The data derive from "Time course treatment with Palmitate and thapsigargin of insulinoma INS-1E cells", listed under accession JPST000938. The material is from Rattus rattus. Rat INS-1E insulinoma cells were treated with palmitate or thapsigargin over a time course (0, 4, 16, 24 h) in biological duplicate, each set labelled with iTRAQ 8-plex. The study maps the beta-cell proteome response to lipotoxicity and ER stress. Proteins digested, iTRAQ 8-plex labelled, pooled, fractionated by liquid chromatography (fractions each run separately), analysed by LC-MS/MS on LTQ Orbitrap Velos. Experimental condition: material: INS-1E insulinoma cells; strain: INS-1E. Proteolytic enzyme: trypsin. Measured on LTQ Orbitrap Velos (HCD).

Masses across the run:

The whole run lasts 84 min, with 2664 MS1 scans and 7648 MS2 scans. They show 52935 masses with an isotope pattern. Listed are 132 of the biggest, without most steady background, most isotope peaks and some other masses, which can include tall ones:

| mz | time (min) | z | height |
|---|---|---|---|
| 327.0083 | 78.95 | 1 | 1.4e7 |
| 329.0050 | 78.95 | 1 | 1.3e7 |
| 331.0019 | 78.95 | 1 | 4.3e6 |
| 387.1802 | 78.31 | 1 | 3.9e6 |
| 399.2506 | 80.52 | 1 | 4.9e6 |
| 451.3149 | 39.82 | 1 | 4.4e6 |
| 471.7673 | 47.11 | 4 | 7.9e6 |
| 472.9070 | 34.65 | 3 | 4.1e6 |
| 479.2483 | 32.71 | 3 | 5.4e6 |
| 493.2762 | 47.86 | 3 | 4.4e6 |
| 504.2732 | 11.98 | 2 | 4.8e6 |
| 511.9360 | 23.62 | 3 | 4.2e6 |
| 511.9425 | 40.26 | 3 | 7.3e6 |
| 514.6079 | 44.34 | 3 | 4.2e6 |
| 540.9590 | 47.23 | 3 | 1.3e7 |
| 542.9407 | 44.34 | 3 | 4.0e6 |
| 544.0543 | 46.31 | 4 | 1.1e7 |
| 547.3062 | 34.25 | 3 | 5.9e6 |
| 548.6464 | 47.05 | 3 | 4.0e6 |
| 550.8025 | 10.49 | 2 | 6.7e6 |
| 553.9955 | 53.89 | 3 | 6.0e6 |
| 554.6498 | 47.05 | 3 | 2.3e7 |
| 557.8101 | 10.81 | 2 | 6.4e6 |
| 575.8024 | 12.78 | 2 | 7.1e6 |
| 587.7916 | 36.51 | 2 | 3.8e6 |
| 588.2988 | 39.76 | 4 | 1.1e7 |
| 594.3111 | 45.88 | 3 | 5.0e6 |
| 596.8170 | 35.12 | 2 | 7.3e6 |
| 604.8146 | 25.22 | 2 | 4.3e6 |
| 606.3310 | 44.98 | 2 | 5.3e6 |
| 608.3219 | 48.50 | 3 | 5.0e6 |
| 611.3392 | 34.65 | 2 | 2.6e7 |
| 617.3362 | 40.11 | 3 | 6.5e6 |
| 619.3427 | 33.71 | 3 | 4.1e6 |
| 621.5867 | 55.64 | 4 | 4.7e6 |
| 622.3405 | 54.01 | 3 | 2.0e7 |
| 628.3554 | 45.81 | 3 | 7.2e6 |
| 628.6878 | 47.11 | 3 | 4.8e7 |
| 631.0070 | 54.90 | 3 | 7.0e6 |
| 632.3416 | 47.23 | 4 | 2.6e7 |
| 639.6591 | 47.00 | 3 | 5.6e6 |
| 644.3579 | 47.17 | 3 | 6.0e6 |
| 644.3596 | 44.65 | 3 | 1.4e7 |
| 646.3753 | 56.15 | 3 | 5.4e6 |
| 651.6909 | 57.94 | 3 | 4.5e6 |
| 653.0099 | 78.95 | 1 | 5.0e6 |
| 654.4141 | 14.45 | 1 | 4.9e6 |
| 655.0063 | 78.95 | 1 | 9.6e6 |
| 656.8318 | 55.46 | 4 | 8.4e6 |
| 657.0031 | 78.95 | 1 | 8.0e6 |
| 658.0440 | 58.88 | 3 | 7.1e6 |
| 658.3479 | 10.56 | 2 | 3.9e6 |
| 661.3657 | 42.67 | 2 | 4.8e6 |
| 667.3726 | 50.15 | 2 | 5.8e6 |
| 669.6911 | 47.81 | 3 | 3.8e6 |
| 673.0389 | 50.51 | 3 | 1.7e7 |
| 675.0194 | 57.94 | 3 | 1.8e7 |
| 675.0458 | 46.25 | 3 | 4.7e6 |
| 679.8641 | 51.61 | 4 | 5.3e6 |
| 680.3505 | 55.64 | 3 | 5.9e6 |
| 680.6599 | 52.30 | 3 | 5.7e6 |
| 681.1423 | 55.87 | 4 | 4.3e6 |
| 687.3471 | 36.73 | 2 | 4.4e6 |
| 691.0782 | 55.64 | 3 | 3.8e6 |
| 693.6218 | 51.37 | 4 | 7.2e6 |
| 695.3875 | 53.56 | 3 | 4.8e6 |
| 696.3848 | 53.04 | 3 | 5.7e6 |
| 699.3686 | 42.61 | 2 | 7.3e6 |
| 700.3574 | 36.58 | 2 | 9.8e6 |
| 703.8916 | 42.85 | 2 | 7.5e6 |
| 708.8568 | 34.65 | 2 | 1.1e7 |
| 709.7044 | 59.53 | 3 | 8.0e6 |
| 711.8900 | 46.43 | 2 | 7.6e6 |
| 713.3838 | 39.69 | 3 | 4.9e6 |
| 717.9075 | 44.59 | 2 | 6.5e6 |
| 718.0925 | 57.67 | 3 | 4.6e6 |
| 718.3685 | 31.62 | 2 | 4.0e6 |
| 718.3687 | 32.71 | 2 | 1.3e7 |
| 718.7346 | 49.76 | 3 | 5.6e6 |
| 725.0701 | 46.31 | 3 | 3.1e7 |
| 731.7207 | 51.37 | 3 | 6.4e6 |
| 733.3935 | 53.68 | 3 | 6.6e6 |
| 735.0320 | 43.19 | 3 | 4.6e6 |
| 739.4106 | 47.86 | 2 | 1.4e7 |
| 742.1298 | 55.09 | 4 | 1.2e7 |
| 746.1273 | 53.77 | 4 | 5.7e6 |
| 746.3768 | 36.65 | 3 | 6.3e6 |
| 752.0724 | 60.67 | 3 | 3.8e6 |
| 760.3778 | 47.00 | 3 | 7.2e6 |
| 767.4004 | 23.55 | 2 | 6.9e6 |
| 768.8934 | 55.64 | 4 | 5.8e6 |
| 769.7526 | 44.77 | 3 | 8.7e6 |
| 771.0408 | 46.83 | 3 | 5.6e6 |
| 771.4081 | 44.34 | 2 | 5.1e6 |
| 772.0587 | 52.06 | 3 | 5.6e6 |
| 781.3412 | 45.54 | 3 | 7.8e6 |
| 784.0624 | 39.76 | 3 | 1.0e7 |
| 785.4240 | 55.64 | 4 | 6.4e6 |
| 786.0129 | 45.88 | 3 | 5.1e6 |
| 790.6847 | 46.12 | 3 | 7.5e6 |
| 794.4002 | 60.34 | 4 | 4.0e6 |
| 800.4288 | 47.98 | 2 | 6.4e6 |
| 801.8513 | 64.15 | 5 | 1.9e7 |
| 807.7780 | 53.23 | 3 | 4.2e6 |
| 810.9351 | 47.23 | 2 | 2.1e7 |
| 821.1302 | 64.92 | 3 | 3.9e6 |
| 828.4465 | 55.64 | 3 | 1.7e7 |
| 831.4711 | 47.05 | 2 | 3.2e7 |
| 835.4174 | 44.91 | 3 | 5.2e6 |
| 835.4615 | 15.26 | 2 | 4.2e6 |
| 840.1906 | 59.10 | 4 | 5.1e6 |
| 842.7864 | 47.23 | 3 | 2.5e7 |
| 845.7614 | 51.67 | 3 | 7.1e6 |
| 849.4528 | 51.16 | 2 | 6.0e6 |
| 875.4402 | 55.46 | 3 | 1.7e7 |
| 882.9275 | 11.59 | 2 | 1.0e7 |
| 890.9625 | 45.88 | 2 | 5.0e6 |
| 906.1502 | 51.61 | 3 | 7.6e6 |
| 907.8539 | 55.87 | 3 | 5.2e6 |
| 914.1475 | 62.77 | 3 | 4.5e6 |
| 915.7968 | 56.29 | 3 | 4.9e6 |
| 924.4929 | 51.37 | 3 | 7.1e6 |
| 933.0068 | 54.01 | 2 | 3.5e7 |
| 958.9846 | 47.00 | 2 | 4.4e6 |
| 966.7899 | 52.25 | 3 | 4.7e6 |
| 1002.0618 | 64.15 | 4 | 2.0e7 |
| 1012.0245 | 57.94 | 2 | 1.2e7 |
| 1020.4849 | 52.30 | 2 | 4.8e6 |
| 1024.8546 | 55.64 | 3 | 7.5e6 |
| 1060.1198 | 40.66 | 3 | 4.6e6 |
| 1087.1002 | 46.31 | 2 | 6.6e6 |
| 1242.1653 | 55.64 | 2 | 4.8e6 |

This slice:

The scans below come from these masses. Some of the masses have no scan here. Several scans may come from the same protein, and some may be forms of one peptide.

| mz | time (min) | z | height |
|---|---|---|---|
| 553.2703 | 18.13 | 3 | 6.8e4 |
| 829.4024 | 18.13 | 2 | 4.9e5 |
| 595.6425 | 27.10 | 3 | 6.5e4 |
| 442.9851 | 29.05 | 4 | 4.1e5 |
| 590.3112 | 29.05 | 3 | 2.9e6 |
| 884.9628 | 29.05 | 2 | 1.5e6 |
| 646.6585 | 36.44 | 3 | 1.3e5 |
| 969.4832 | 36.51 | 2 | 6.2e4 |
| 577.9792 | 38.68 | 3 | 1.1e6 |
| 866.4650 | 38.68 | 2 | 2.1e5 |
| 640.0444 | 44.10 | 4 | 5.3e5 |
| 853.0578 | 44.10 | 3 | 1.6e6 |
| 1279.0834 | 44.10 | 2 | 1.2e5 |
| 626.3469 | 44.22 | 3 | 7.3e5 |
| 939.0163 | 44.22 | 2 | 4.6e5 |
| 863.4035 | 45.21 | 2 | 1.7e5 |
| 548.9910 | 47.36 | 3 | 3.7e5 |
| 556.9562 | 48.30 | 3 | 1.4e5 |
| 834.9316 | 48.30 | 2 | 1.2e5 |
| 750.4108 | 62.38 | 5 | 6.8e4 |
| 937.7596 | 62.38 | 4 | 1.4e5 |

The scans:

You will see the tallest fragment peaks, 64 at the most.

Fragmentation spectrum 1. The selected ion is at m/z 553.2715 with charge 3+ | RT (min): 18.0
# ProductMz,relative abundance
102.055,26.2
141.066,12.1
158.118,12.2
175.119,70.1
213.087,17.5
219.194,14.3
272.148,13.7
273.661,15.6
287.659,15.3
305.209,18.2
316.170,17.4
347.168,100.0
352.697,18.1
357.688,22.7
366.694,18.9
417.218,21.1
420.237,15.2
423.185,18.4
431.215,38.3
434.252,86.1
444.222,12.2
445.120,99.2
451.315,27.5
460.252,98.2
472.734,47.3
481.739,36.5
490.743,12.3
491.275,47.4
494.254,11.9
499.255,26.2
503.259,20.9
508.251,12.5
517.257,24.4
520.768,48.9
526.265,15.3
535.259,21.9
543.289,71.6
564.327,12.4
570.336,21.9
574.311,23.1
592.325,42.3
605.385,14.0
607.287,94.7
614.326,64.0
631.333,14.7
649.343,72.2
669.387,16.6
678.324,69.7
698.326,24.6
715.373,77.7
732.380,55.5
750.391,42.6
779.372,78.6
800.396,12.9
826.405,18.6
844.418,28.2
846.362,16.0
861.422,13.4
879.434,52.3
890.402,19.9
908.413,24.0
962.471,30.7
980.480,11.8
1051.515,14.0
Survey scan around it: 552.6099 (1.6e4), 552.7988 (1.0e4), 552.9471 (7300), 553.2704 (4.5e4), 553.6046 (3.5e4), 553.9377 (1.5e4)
Fragment annotation: 175.119: y1 +R | 347.168: y3 +GD | 460.252: y4 +I | 607.287: y5 +M[+15.9949] | 678.324: y6 +A | 779.372: y7 +T | 908.413: y8 +E | 434.252: b1 +[+304.2054]-E | 491.275: b2 +G | 592.325: b3 +T | 649.343: b4 +G | 750.391: b5 +T | 879.434: b6 +E | 980.480: b7 +T | 1051.515: b8 +A | 543.289: y5-CH4SO | 614.326: y6-CH4SO | 715.373: y7-CH4SO | 844.418: y8-CH4SO | 890.402: y8-H2O | 574.311: b3-H2O | 631.333: b4-H2O | 732.380: b5-H2O | 861.422: b6-H2O | 962.471: b7-H2O | 564.327: a3 | 102.055: imm. E | 305.209: intact tag
ID: [+304.2054]-EGTGTETAM[+15.9949]IGDR
P(correct): 0.99
Runners-up: none close
Source protein: Peptidyl-prolyl cis-trans isomerase FKBP4 (Fkbp4, Q9QVC8, Rattus norvegicus)

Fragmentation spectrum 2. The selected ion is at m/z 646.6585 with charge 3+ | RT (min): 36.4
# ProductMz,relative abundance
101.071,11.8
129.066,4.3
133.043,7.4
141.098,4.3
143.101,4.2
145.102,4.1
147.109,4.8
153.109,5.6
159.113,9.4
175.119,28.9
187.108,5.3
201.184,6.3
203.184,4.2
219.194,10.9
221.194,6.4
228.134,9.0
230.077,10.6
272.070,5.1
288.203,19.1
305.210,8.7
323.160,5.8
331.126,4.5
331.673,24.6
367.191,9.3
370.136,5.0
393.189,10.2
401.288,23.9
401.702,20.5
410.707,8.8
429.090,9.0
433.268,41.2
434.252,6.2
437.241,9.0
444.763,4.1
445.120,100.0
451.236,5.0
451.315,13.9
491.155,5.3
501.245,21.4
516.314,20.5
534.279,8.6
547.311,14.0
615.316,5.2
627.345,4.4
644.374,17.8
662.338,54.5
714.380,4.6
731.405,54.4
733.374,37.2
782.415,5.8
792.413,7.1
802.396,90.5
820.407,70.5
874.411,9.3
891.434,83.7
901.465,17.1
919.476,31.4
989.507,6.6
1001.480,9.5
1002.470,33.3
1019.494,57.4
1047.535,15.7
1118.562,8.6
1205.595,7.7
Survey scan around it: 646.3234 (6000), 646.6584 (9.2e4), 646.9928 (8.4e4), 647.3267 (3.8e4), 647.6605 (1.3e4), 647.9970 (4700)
Fragment annotation: 175.119: y1 +R | 288.203: y2 +L | 401.288: y3 +I | 516.314: y4 +D | 644.374: y5 +Q | 731.405: y6 +S | 891.434: y7 +C[+57.0215] | 1019.494: y8 +Q | 1118.562: y9 +V | 1205.595: y10 +S | 433.268: b1 +[+304.2054]-Q | 547.311: b2 +N | 662.338: b3 +D | 733.374: b4 +A | 820.407: b5 +S | 919.476: b6 +V | 1047.535: b7 +Q | 627.345: y5-NH3 | 714.380: y6-NH3 | 874.411: y7-NH3 | 1001.480: y8-H2O | 1002.470: y8-NH3 | 501.245: y8-H2O²⁺ | 802.396: b5-H2O | 901.465: b6-H2O | 792.413: a5 | 159.113: int. SV-CO | 187.108: int. SV | 228.134: int. VQ | 230.077: int. ND | 331.126: int. SQD | 491.155: int. C[+57.0215]SQD | 101.071: imm. Q | 133.043: imm. C(cam) | 305.210: intact tag
ID: [+304.2054]-QNDASVQC[+57.0215]SQDILR
P(correct): 0.99
Runners-up: none close
Source protein: Mediator of RNA polymerase II transcription subunit 13 (Med13, F1LXU0, Rattus norvegicus)

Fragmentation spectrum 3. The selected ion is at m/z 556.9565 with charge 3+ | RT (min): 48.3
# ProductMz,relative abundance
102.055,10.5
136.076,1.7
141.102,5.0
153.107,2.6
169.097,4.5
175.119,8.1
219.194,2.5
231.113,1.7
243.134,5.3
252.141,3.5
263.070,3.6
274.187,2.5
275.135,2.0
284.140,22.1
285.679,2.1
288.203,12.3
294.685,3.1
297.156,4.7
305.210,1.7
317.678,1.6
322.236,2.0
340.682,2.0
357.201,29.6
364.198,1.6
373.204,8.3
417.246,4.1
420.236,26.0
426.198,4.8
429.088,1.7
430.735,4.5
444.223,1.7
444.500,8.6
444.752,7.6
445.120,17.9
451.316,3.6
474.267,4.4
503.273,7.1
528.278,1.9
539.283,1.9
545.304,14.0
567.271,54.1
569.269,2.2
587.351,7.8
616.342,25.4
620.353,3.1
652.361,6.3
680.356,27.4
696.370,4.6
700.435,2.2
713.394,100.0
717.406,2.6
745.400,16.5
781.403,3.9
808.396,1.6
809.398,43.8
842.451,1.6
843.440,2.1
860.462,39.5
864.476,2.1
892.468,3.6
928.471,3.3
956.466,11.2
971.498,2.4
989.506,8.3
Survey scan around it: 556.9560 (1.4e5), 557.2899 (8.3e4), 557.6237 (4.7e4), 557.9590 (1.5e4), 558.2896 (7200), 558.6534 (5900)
Fragment annotation: 175.119: y1 +R | 288.203: y2 +L | 417.246: y3 +E | 545.304: y4 +Q | 616.342: y5 +A | 713.394: y6 +P | 357.201: y6²⁺ | 860.462: y7 +F | 430.735: y7²⁺ | 989.506: y8 +E | 420.236: b1 +[+304.2054]-D | 567.271: b2 +M[+15.9949] | 680.356: b3 +L | 809.398: b4 +E | 956.466: b5 +F | 528.278: y4-NH3 | 696.370: y6-NH3 | 842.451: y7-H2O | 843.440: y7-NH3 | 971.498: y8-H2O | 503.273: b2-CH4SO | 745.400: b4-CH4SO | 892.468: b5-CH4SO | 539.283: a2 | 652.361: a3 | 781.403: a4 | 928.471: a5 | 141.102: int. PA-CO | 169.097: int. PA | 243.134: int. LE | 297.156: int. PAQ | 426.198: int. PAQE | 444.223: int. FPAQ | 102.055: imm. E | 305.210: intact tag
ID: [+304.2054]-DM[+15.9949]LEFPAQELR
P(correct): 0.99
Runners-up: none close
Source protein: Transcription elongation factor SPT5 (Supt5h, A0A8I5ZR84, Rattus norvegicus)

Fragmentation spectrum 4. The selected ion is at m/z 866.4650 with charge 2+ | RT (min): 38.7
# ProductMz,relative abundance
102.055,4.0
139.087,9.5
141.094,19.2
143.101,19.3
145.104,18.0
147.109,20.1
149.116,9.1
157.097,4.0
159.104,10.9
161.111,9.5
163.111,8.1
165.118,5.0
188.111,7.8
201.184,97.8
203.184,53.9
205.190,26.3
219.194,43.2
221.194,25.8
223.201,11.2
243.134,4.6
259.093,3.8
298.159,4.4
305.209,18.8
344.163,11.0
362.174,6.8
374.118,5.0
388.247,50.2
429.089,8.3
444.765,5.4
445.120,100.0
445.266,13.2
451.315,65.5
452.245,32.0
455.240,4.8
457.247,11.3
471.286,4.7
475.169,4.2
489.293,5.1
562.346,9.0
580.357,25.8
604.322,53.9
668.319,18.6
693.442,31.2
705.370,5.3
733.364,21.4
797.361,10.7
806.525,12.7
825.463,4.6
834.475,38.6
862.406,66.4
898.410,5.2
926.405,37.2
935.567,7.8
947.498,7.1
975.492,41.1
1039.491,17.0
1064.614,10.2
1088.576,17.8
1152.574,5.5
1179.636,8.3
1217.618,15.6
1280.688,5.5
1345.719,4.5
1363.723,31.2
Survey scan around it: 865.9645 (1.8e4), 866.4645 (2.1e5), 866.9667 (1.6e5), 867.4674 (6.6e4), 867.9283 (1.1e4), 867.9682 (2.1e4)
Fragment annotation: 451.315: y1 +K[+304.2054] | 580.357: y2 +E | 693.442: y3 +L | 806.525: y4 +I | 935.567: y5 +E | 1064.614: y6 +E | 1179.636: y7 +D | 1280.688: y8 +T | 452.245: b1 +[+304.2054]-M[+15.9949] | 668.319: b3 +TD | 797.361: b4 +E | 926.405: b5 +E | 1039.491: b6 +I | 1152.574: b7 +L | 562.346: y2-H2O | 489.293: b2-CH4SO | 604.322: b3-CH4SO | 733.364: b4-CH4SO | 862.406: b5-CH4SO | 975.492: b6-CH4SO | 1088.576: b7-CH4SO | 1217.618: b8-CH4SO | 898.410: a5 | 834.475: parent-CH4SO²⁺ | 374.118: int. DEE | 475.169: int. TDEE | 102.055: imm. E | 305.209: intact tag
ID: [+304.2054]-M[+15.9949]TDEEILEK[+304.2054]
P(correct): 0.99
Runners-up: none close
Source protein: Serine/threonine-protein kinase PAK 3 (Pak3, Q62829, Rattus norvegicus)

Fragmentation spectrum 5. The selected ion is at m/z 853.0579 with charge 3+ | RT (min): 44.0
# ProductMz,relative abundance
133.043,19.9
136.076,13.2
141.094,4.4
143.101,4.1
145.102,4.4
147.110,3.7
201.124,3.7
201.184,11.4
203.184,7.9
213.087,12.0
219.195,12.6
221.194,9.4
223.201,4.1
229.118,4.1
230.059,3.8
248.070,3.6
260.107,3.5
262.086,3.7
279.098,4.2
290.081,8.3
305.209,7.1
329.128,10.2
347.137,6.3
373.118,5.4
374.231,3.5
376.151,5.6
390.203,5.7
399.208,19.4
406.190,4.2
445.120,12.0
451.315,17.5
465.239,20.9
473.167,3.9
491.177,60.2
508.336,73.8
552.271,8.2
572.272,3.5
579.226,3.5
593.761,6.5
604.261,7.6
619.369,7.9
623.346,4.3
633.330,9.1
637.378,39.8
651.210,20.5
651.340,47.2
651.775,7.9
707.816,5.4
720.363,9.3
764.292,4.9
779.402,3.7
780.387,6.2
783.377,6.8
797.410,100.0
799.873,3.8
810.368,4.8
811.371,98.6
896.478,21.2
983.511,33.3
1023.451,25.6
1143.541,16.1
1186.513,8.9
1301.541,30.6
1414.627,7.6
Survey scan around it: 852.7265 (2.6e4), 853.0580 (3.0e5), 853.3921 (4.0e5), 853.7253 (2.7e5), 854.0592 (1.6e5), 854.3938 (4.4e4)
Fragment annotation: 451.315: y1 +K[+304.2054] | 508.336: y2 +G | 637.378: y3 +E | 797.410: y4 +C[+57.0215] | 399.208: y4²⁺ | 896.478: y5 +V | 983.511: y6 +S | 1143.541: y7 +C[+57.0215] | 572.272: y7²⁺ | 465.239: b1 +[+304.2054]-C[+57.0215] | 552.271: b2 +S | 651.340: b3 +V | 811.371: b4 +C[+57.0215] | 1023.451: b6 +PD | 1186.513: b7 +Y | 1301.541: b8 +D | 1414.627: b9 +L | 619.369: y3-H2O | 779.402: y4-H2O | 780.387: y4-NH3 | 390.203: y4-H2O²⁺ | 633.330: b3-H2O | 623.346: a3 | 783.377: a4 | 201.124: int. DL-CO | 213.087: int. PD | 229.118: int. DL | 230.059: int. C[+57.0215]S-H2O | 248.070: int. C[+57.0215]S | 260.107: int. VC[+57.0215] | 262.086: int. C[+57.0215]E-CO | 279.098: int. DY | 290.081: int. C[+57.0215]E | 329.128: int. SVC[+57.0215]-H2O | 347.137: int. SVC[+57.0215] | 373.118: int. C[+57.0215]PD | 376.151: int. PDY | 491.177: int. PDYD | 604.261: int. PDYDL | 764.292: int. PDYDLC[+57.0215] | 133.043: imm. C(cam) | 136.076: imm. Y | 305.209: intact tag
ID: [+304.2054]-C[+57.0215]SVC[+57.0215]PDYDLC[+57.0215]SVC[+57.0215]EGK[+304.2054]
P(correct): 0.99
Runners-up: none close
Source protein: Sequestosome-1 (Sqstm1, O08623, Rattus norvegicus)

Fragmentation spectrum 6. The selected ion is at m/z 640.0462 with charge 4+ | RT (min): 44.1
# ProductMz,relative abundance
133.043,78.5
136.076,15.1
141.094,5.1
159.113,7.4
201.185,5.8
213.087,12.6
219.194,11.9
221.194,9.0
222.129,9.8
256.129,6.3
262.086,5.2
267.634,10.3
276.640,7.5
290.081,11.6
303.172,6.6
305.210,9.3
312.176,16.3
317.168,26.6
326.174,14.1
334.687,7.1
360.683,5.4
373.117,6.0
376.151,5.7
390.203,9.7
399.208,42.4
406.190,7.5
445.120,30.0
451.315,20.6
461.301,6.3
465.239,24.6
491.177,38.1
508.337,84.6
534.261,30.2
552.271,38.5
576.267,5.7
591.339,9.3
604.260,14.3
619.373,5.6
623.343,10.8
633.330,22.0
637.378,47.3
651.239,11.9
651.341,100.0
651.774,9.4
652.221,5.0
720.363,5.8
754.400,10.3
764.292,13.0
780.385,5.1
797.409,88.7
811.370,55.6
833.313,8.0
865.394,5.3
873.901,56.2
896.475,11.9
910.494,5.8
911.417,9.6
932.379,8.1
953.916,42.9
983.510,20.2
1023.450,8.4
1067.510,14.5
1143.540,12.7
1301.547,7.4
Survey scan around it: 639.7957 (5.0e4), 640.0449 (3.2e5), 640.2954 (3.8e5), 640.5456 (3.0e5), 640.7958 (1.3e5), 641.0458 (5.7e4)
Same neutral mass as scan 5, at another charge and at about the same time. The peaks in common include that scan's y1, y2, y3, y4, y4²⁺, y5, y6 and y7.
Fragment annotation: 451.315: y1 +K[+304.2054] | 508.337: y2 +G | 637.378: y3 +E | 797.409: y4 +C[+57.0215] | 399.208: y4²⁺ | 896.475: y5 +V | 983.510: y6 +S | 1143.540: y7 +C[+57.0215] | 873.901: y12²⁺ | 953.916: y13²⁺ +C[+57.0215] | 465.239: b1 +[+304.2054]-C[+57.0215] | 552.271: b2 +S | 651.341: b3 +V | 811.370: b4 +C[+57.0215] | 1023.450: b6 +PD | 1301.547: b8 +YD | 619.373: y3-H2O | 780.385: y4-NH3 | 390.203: y4-H2O²⁺ | 865.394: y12-NH3²⁺ | 534.261: b2-H2O | 633.330: b3-H2O | 623.343: a3 | 213.087: int. PD | 262.086: int. C[+57.0215]E-CO | 290.081: int. C[+57.0215]E | 373.117: int. C[+57.0215]PD | 376.151: int. PDY | 491.177: int. PDYD | 604.260: int. PDYDL | 764.292: int. PDYDLC[+57.0215] | 133.043: imm. C(cam) | 136.076: imm. Y | 305.210: intact tag
ID: [+304.2054]-C[+57.0215]SVC[+57.0215]PDYDLC[+57.0215]SVC[+57.0215]EGK[+304.2054]
P(correct): 0.99
Runners-up: none close
Source protein: Sequestosome-1 (Sqstm1, O08623, Rattus norvegicus)

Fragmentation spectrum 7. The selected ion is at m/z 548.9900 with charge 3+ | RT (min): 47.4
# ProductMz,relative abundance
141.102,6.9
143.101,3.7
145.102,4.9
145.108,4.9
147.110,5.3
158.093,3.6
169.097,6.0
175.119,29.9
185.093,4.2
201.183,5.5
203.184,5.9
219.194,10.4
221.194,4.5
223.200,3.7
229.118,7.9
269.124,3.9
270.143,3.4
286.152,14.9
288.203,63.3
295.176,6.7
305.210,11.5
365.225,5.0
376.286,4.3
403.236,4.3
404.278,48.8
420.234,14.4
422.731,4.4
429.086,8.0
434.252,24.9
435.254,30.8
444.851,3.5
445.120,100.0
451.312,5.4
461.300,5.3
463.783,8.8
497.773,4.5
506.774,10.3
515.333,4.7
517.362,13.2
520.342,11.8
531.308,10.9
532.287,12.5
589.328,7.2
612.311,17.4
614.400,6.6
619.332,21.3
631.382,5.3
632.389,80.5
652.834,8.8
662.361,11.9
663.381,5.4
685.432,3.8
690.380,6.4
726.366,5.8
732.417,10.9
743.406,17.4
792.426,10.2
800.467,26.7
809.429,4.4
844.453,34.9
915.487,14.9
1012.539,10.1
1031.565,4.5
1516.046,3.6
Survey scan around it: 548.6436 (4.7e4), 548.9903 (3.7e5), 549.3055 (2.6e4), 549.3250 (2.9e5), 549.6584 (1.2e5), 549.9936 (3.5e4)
Fragment annotation: -
ID: unidentified

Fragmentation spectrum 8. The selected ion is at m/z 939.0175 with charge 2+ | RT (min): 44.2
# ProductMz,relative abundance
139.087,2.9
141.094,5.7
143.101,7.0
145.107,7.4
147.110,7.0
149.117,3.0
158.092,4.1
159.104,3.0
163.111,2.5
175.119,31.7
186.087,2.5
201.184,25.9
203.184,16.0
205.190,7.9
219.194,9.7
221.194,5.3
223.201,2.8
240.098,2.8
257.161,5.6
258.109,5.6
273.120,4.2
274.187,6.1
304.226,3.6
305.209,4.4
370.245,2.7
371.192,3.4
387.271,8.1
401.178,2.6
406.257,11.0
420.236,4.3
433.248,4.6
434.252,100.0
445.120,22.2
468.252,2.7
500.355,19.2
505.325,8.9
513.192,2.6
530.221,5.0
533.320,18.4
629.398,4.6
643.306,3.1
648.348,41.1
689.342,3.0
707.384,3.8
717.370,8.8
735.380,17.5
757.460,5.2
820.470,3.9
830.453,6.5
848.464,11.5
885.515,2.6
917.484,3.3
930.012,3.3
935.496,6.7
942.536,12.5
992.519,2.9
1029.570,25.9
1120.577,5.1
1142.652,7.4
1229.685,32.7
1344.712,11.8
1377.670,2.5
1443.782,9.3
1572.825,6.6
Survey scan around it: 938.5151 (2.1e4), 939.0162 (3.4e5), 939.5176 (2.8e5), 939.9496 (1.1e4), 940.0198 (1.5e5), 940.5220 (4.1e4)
Fragment annotation: 175.119: y1 +R | 274.187: y2 +V | 387.271: y3 +I | 500.355: y4 +I | 629.398: y5 +E | 757.460: y6 +Q | 885.515: y7 +Q | 942.536: y8 +G | 1029.570: y9 +S | 1142.652: y10 +I | 1229.685: y11 +S | 1344.712: y12 +D | 1443.782: y13 +V | 434.252: b1 +[+304.2054]-E | 533.320: b2 +V | 648.348: b3 +D | 735.380: b4 +S | 848.464: b5 +I | 935.496: b6 +S | 992.519: b7 +G | 1120.577: b8 +Q | 1377.670: b10 +QE | 158.092: y1-NH3 | 257.161: y2-NH3 | 370.245: y3-NH3 | 717.370: b4-H2O | 830.453: b5-H2O | 917.484: b6-H2O | 406.257: a1 | 505.325: a2 | 707.384: a4 | 820.470: a5 | 930.012: parent-H2O²⁺ | 186.087: int. GQ | 240.098: int. QE-H2O | 258.109: int. QE | 273.120: int. SGQ | 371.192: int. QEI | 401.178: int. SGQQ | 305.209: intact tag
ID: [+304.2054]-EVDSISGQQEIIVR
P(correct): 0.99
Runners-up: none close
Source protein: Golgin subfamily A member 4 (Golga4, Q5U4E6, Rattus norvegicus)

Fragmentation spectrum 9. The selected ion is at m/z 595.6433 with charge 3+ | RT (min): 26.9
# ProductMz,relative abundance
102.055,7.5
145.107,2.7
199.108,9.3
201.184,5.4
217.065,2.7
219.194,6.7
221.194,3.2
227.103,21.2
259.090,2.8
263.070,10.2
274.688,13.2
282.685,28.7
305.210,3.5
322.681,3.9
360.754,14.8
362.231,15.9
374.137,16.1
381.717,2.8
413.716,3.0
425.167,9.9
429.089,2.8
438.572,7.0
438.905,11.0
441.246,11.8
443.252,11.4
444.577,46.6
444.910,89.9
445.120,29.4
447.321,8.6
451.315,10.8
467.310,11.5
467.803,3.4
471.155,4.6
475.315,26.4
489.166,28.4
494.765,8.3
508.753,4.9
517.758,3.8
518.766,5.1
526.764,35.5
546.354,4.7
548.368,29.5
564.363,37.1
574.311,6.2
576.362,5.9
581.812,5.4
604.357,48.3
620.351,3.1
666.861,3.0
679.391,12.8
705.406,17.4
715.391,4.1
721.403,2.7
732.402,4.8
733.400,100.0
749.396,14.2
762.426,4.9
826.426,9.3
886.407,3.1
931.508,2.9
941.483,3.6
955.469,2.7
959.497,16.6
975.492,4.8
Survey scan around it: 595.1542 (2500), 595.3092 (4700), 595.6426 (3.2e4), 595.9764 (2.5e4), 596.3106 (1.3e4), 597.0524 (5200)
Fragment annotation: 451.315: y1 +K[+304.2054] | 564.363: y2 +P[+15.9949] | 282.685: y2²⁺ | 679.391: y3 +D | 826.426: y4 +M[+15.9949] | 413.716: y4²⁺ | 955.469: y5 +E | 526.764: y6²⁺ +P | 362.231: b1 +[+304.2054]-G | 475.315: b2 +L | 604.357: b3 +E | 733.400: b4 +E | 959.497: b6 +PE | 546.354: y2-H2O | 762.426: y4-CH4SO | 381.717: y4-CH4SO²⁺ | 494.765: y6-CH4SO²⁺ | 517.758: y6-H2O²⁺ | 715.391: b4-H2O | 941.483: b6-H2O | 447.321: a2 | 576.362: a3 | 705.406: a4 | 931.508: a6 | 574.311: parent-CH4SO³⁺ | 199.108: int. EP-CO | 227.103: int. EP | 259.090: int. EE | 263.070: int. M[+15.9949]D | 374.137: int. PEM[+15.9949] | 489.166: int. PEM[+15.9949]D | 102.055: imm. E | 305.210: intact tag
ID: [+304.2054]-GLEEPEM[+15.9949]DP[+15.9949]K[+304.2054]
P(correct): 0.75
Runners-up: none close
Source protein: Heterogeneous nuclear ribonucleoprotein U-like protein 2 (Hnrnpul2, A6HZV0, Rattus norvegicus), if the peptide is right

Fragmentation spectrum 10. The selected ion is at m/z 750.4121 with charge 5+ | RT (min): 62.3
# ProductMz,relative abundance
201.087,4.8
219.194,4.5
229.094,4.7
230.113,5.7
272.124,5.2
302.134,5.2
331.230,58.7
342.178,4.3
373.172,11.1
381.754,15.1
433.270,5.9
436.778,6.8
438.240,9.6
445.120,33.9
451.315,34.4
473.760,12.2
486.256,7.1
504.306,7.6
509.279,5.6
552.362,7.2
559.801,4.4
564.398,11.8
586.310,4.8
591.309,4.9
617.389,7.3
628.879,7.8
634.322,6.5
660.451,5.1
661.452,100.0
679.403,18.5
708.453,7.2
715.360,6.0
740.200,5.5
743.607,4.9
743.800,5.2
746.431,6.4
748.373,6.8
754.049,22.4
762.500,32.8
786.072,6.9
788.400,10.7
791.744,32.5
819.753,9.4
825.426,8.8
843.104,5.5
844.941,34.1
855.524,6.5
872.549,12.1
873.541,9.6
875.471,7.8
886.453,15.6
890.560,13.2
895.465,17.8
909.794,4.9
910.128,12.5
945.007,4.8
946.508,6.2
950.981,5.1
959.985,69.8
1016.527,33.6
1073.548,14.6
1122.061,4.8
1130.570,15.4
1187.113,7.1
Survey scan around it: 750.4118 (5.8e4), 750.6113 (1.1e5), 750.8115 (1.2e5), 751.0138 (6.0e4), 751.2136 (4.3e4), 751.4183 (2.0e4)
Fragment annotation: 451.315: y1 +K[+304.2054] | 564.398: y2 +L | 661.452: y3 +P | 331.230: y3²⁺ | 762.500: y4 +T | 381.754: y4²⁺ | 890.560: y5 +Q | 433.270: b1 +[+304.2054]-Q | 504.306: b2 +A | 617.389: b3 +L | 746.431: b4 +E | 875.471: b5 +E | 946.508: b6 +A | 788.400: b12²⁺ | 844.941: b13²⁺ +I | 895.465: b14²⁺ +T | 959.985: b15²⁺ +E | 1016.527: b16²⁺ +I | 1073.548: b17²⁺ +N | 1130.570: b18²⁺ +N | 1187.113: b19²⁺ +L | 872.549: y5-H2O | 873.541: y5-NH3 | 436.778: y5-H2O²⁺ | 628.879: y9-H2O²⁺ | 679.403: y10-H2O²⁺ | 886.453: b14-H2O²⁺ | 950.981: b15-H2O²⁺ | 1122.061: b18-NH3²⁺ | 201.087: int. EA | 229.094: int. NN | 230.113: int. QT | 272.124: int. EAA | 302.134: int. TAE | 342.178: int. INN | 373.172: int. EAAT
ID: [+304.2054]-QALEEAATADRDITEINNLTAEAIQTPLK[+304.2054]
P(correct): 0.99
Runners-up: none close
Source protein: Borealin (Cdca8, Q6AXW0, Rattus norvegicus)

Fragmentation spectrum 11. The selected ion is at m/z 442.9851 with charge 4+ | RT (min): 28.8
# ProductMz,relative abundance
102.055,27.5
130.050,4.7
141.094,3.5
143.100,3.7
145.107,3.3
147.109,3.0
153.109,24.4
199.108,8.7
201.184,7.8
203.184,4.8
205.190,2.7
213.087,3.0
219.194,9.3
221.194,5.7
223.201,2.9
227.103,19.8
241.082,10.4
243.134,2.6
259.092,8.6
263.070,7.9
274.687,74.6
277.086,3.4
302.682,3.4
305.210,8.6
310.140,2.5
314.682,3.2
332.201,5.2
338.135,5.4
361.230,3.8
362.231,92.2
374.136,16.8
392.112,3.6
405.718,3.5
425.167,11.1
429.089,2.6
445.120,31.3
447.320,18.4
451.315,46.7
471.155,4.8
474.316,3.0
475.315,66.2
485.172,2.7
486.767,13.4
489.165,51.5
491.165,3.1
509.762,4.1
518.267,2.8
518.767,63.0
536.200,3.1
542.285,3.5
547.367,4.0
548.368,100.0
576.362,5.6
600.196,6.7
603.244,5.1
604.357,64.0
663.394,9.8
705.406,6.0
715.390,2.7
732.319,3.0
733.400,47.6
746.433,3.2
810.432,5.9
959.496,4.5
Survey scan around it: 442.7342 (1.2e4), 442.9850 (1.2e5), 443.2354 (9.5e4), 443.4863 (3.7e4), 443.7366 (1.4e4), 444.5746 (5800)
Fragment annotation: 451.315: y1 +K[+304.2054] | 548.368: y2 +P | 274.687: y2²⁺ | 663.394: y3 +D | 332.201: y3²⁺ | 810.432: y4 +M[+15.9949] | 405.718: y4²⁺ | 518.767: y6²⁺ +PE | 362.231: b1 +[+304.2054]-G | 475.315: b2 +L | 604.357: b3 +E | 733.400: b4 +E | 959.496: b6 +PE | 746.433: y4-CH4SO | 486.767: y6-CH4SO²⁺ | 509.762: y6-H2O²⁺ | 715.390: b4-H2O | 447.320: a2 | 576.362: a3 | 705.406: a4 | 199.108: int. EP-CO | 213.087: int. DP | 227.103: int. EP | 241.082: int. EE-H2O | 243.134: int. LE | 259.092: int. EE | 263.070: int. M[+15.9949]D | 277.086: int. EM[+15.9949] | 374.136: int. PEM[+15.9949] | 392.112: int. EM[+15.9949]D | 489.165: int. PEM[+15.9949]D | 102.055: imm. E | 305.210: intact tag
ID: [+304.2054]-GLEEPEM[+15.9949]DPK[+304.2054]
P(correct): 0.99
Runners-up: none close
Source protein: Heterogeneous nuclear ribonucleoprotein U-like protein 2 (Hnrnpul2, A6HZV0, Rattus norvegicus)

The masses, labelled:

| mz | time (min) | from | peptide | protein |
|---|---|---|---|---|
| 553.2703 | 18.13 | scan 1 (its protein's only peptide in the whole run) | [+304.2054]-EGTGTETAM[+15.9949]IGDR | Fkbp4 (rests on one peptide) |
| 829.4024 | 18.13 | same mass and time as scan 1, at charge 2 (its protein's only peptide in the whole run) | [+304.2054]-EGTGTETAM[+15.9949]IGDR | Fkbp4 (rests on one peptide) |
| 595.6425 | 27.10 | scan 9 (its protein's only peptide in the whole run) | [+304.2054]-GLEEPEM[+15.9949]DP[+15.9949]K[+304.2054] (uncertain) | Hnrnpul2, if the peptide is right (rests on one peptide) |
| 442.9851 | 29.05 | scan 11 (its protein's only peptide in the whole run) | [+304.2054]-GLEEPEM[+15.9949]DPK[+304.2054] | Hnrnpul2 (rests on one peptide) |
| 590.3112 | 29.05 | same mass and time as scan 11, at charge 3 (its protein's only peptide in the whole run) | [+304.2054]-GLEEPEM[+15.9949]DPK[+304.2054] | Hnrnpul2 (rests on one peptide) |
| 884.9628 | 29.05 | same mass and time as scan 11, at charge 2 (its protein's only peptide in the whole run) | [+304.2054]-GLEEPEM[+15.9949]DPK[+304.2054] | Hnrnpul2 (rests on one peptide) |
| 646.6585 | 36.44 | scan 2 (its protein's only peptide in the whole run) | [+304.2054]-QNDASVQC[+57.0215]SQDILR | Med13 (rests on one peptide) |
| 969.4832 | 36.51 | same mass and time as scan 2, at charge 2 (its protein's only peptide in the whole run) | [+304.2054]-QNDASVQC[+57.0215]SQDILR | Med13 (rests on one peptide) |
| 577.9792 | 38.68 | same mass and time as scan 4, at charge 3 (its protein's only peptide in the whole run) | [+304.2054]-M[+15.9949]TDEEILEK[+304.2054] | Pak3 (rests on one peptide) |
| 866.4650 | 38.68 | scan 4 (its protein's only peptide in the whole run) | [+304.2054]-M[+15.9949]TDEEILEK[+304.2054] | Pak3 (rests on one peptide) |
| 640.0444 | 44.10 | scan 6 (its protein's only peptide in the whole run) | [+304.2054]-C[+57.0215]SVC[+57.0215]PDYDLC[+57.0215]SVC[+57.0215]EGK[+304.2054] | Sqstm1 (rests on one peptide) |
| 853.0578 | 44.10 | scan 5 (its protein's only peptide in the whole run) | [+304.2054]-C[+57.0215]SVC[+57.0215]PDYDLC[+57.0215]SVC[+57.0215]EGK[+304.2054] | Sqstm1 (rests on one peptide) |
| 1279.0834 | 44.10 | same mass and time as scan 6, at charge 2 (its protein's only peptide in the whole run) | [+304.2054]-C[+57.0215]SVC[+57.0215]PDYDLC[+57.0215]SVC[+57.0215]EGK[+304.2054] | Sqstm1 (rests on one peptide) |
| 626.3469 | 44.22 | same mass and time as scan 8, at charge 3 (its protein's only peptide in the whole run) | [+304.2054]-EVDSISGQQEIIVR | Golga4 (rests on one peptide) |
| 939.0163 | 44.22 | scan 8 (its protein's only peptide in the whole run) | [+304.2054]-EVDSISGQQEIIVR | Golga4 (rests on one peptide) |
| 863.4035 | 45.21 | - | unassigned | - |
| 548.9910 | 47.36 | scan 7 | unassigned | - |
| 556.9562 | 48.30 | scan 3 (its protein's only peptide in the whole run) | [+304.2054]-DM[+15.9949]LEFPAQELR | Supt5h (rests on one peptide) |
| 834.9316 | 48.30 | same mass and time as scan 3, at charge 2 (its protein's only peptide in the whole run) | [+304.2054]-DM[+15.9949]LEFPAQELR | Supt5h (rests on one peptide) |
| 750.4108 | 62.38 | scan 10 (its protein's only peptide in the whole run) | [+304.2054]-QALEEAATADRDITEINNLTAEAIQTPLK[+304.2054] | Cdca8 (rests on one peptide) |
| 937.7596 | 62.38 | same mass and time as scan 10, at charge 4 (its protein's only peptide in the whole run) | [+304.2054]-QALEEAATADRDITEINNLTAEAIQTPLK[+304.2054] | Cdca8 (rests on one peptide) |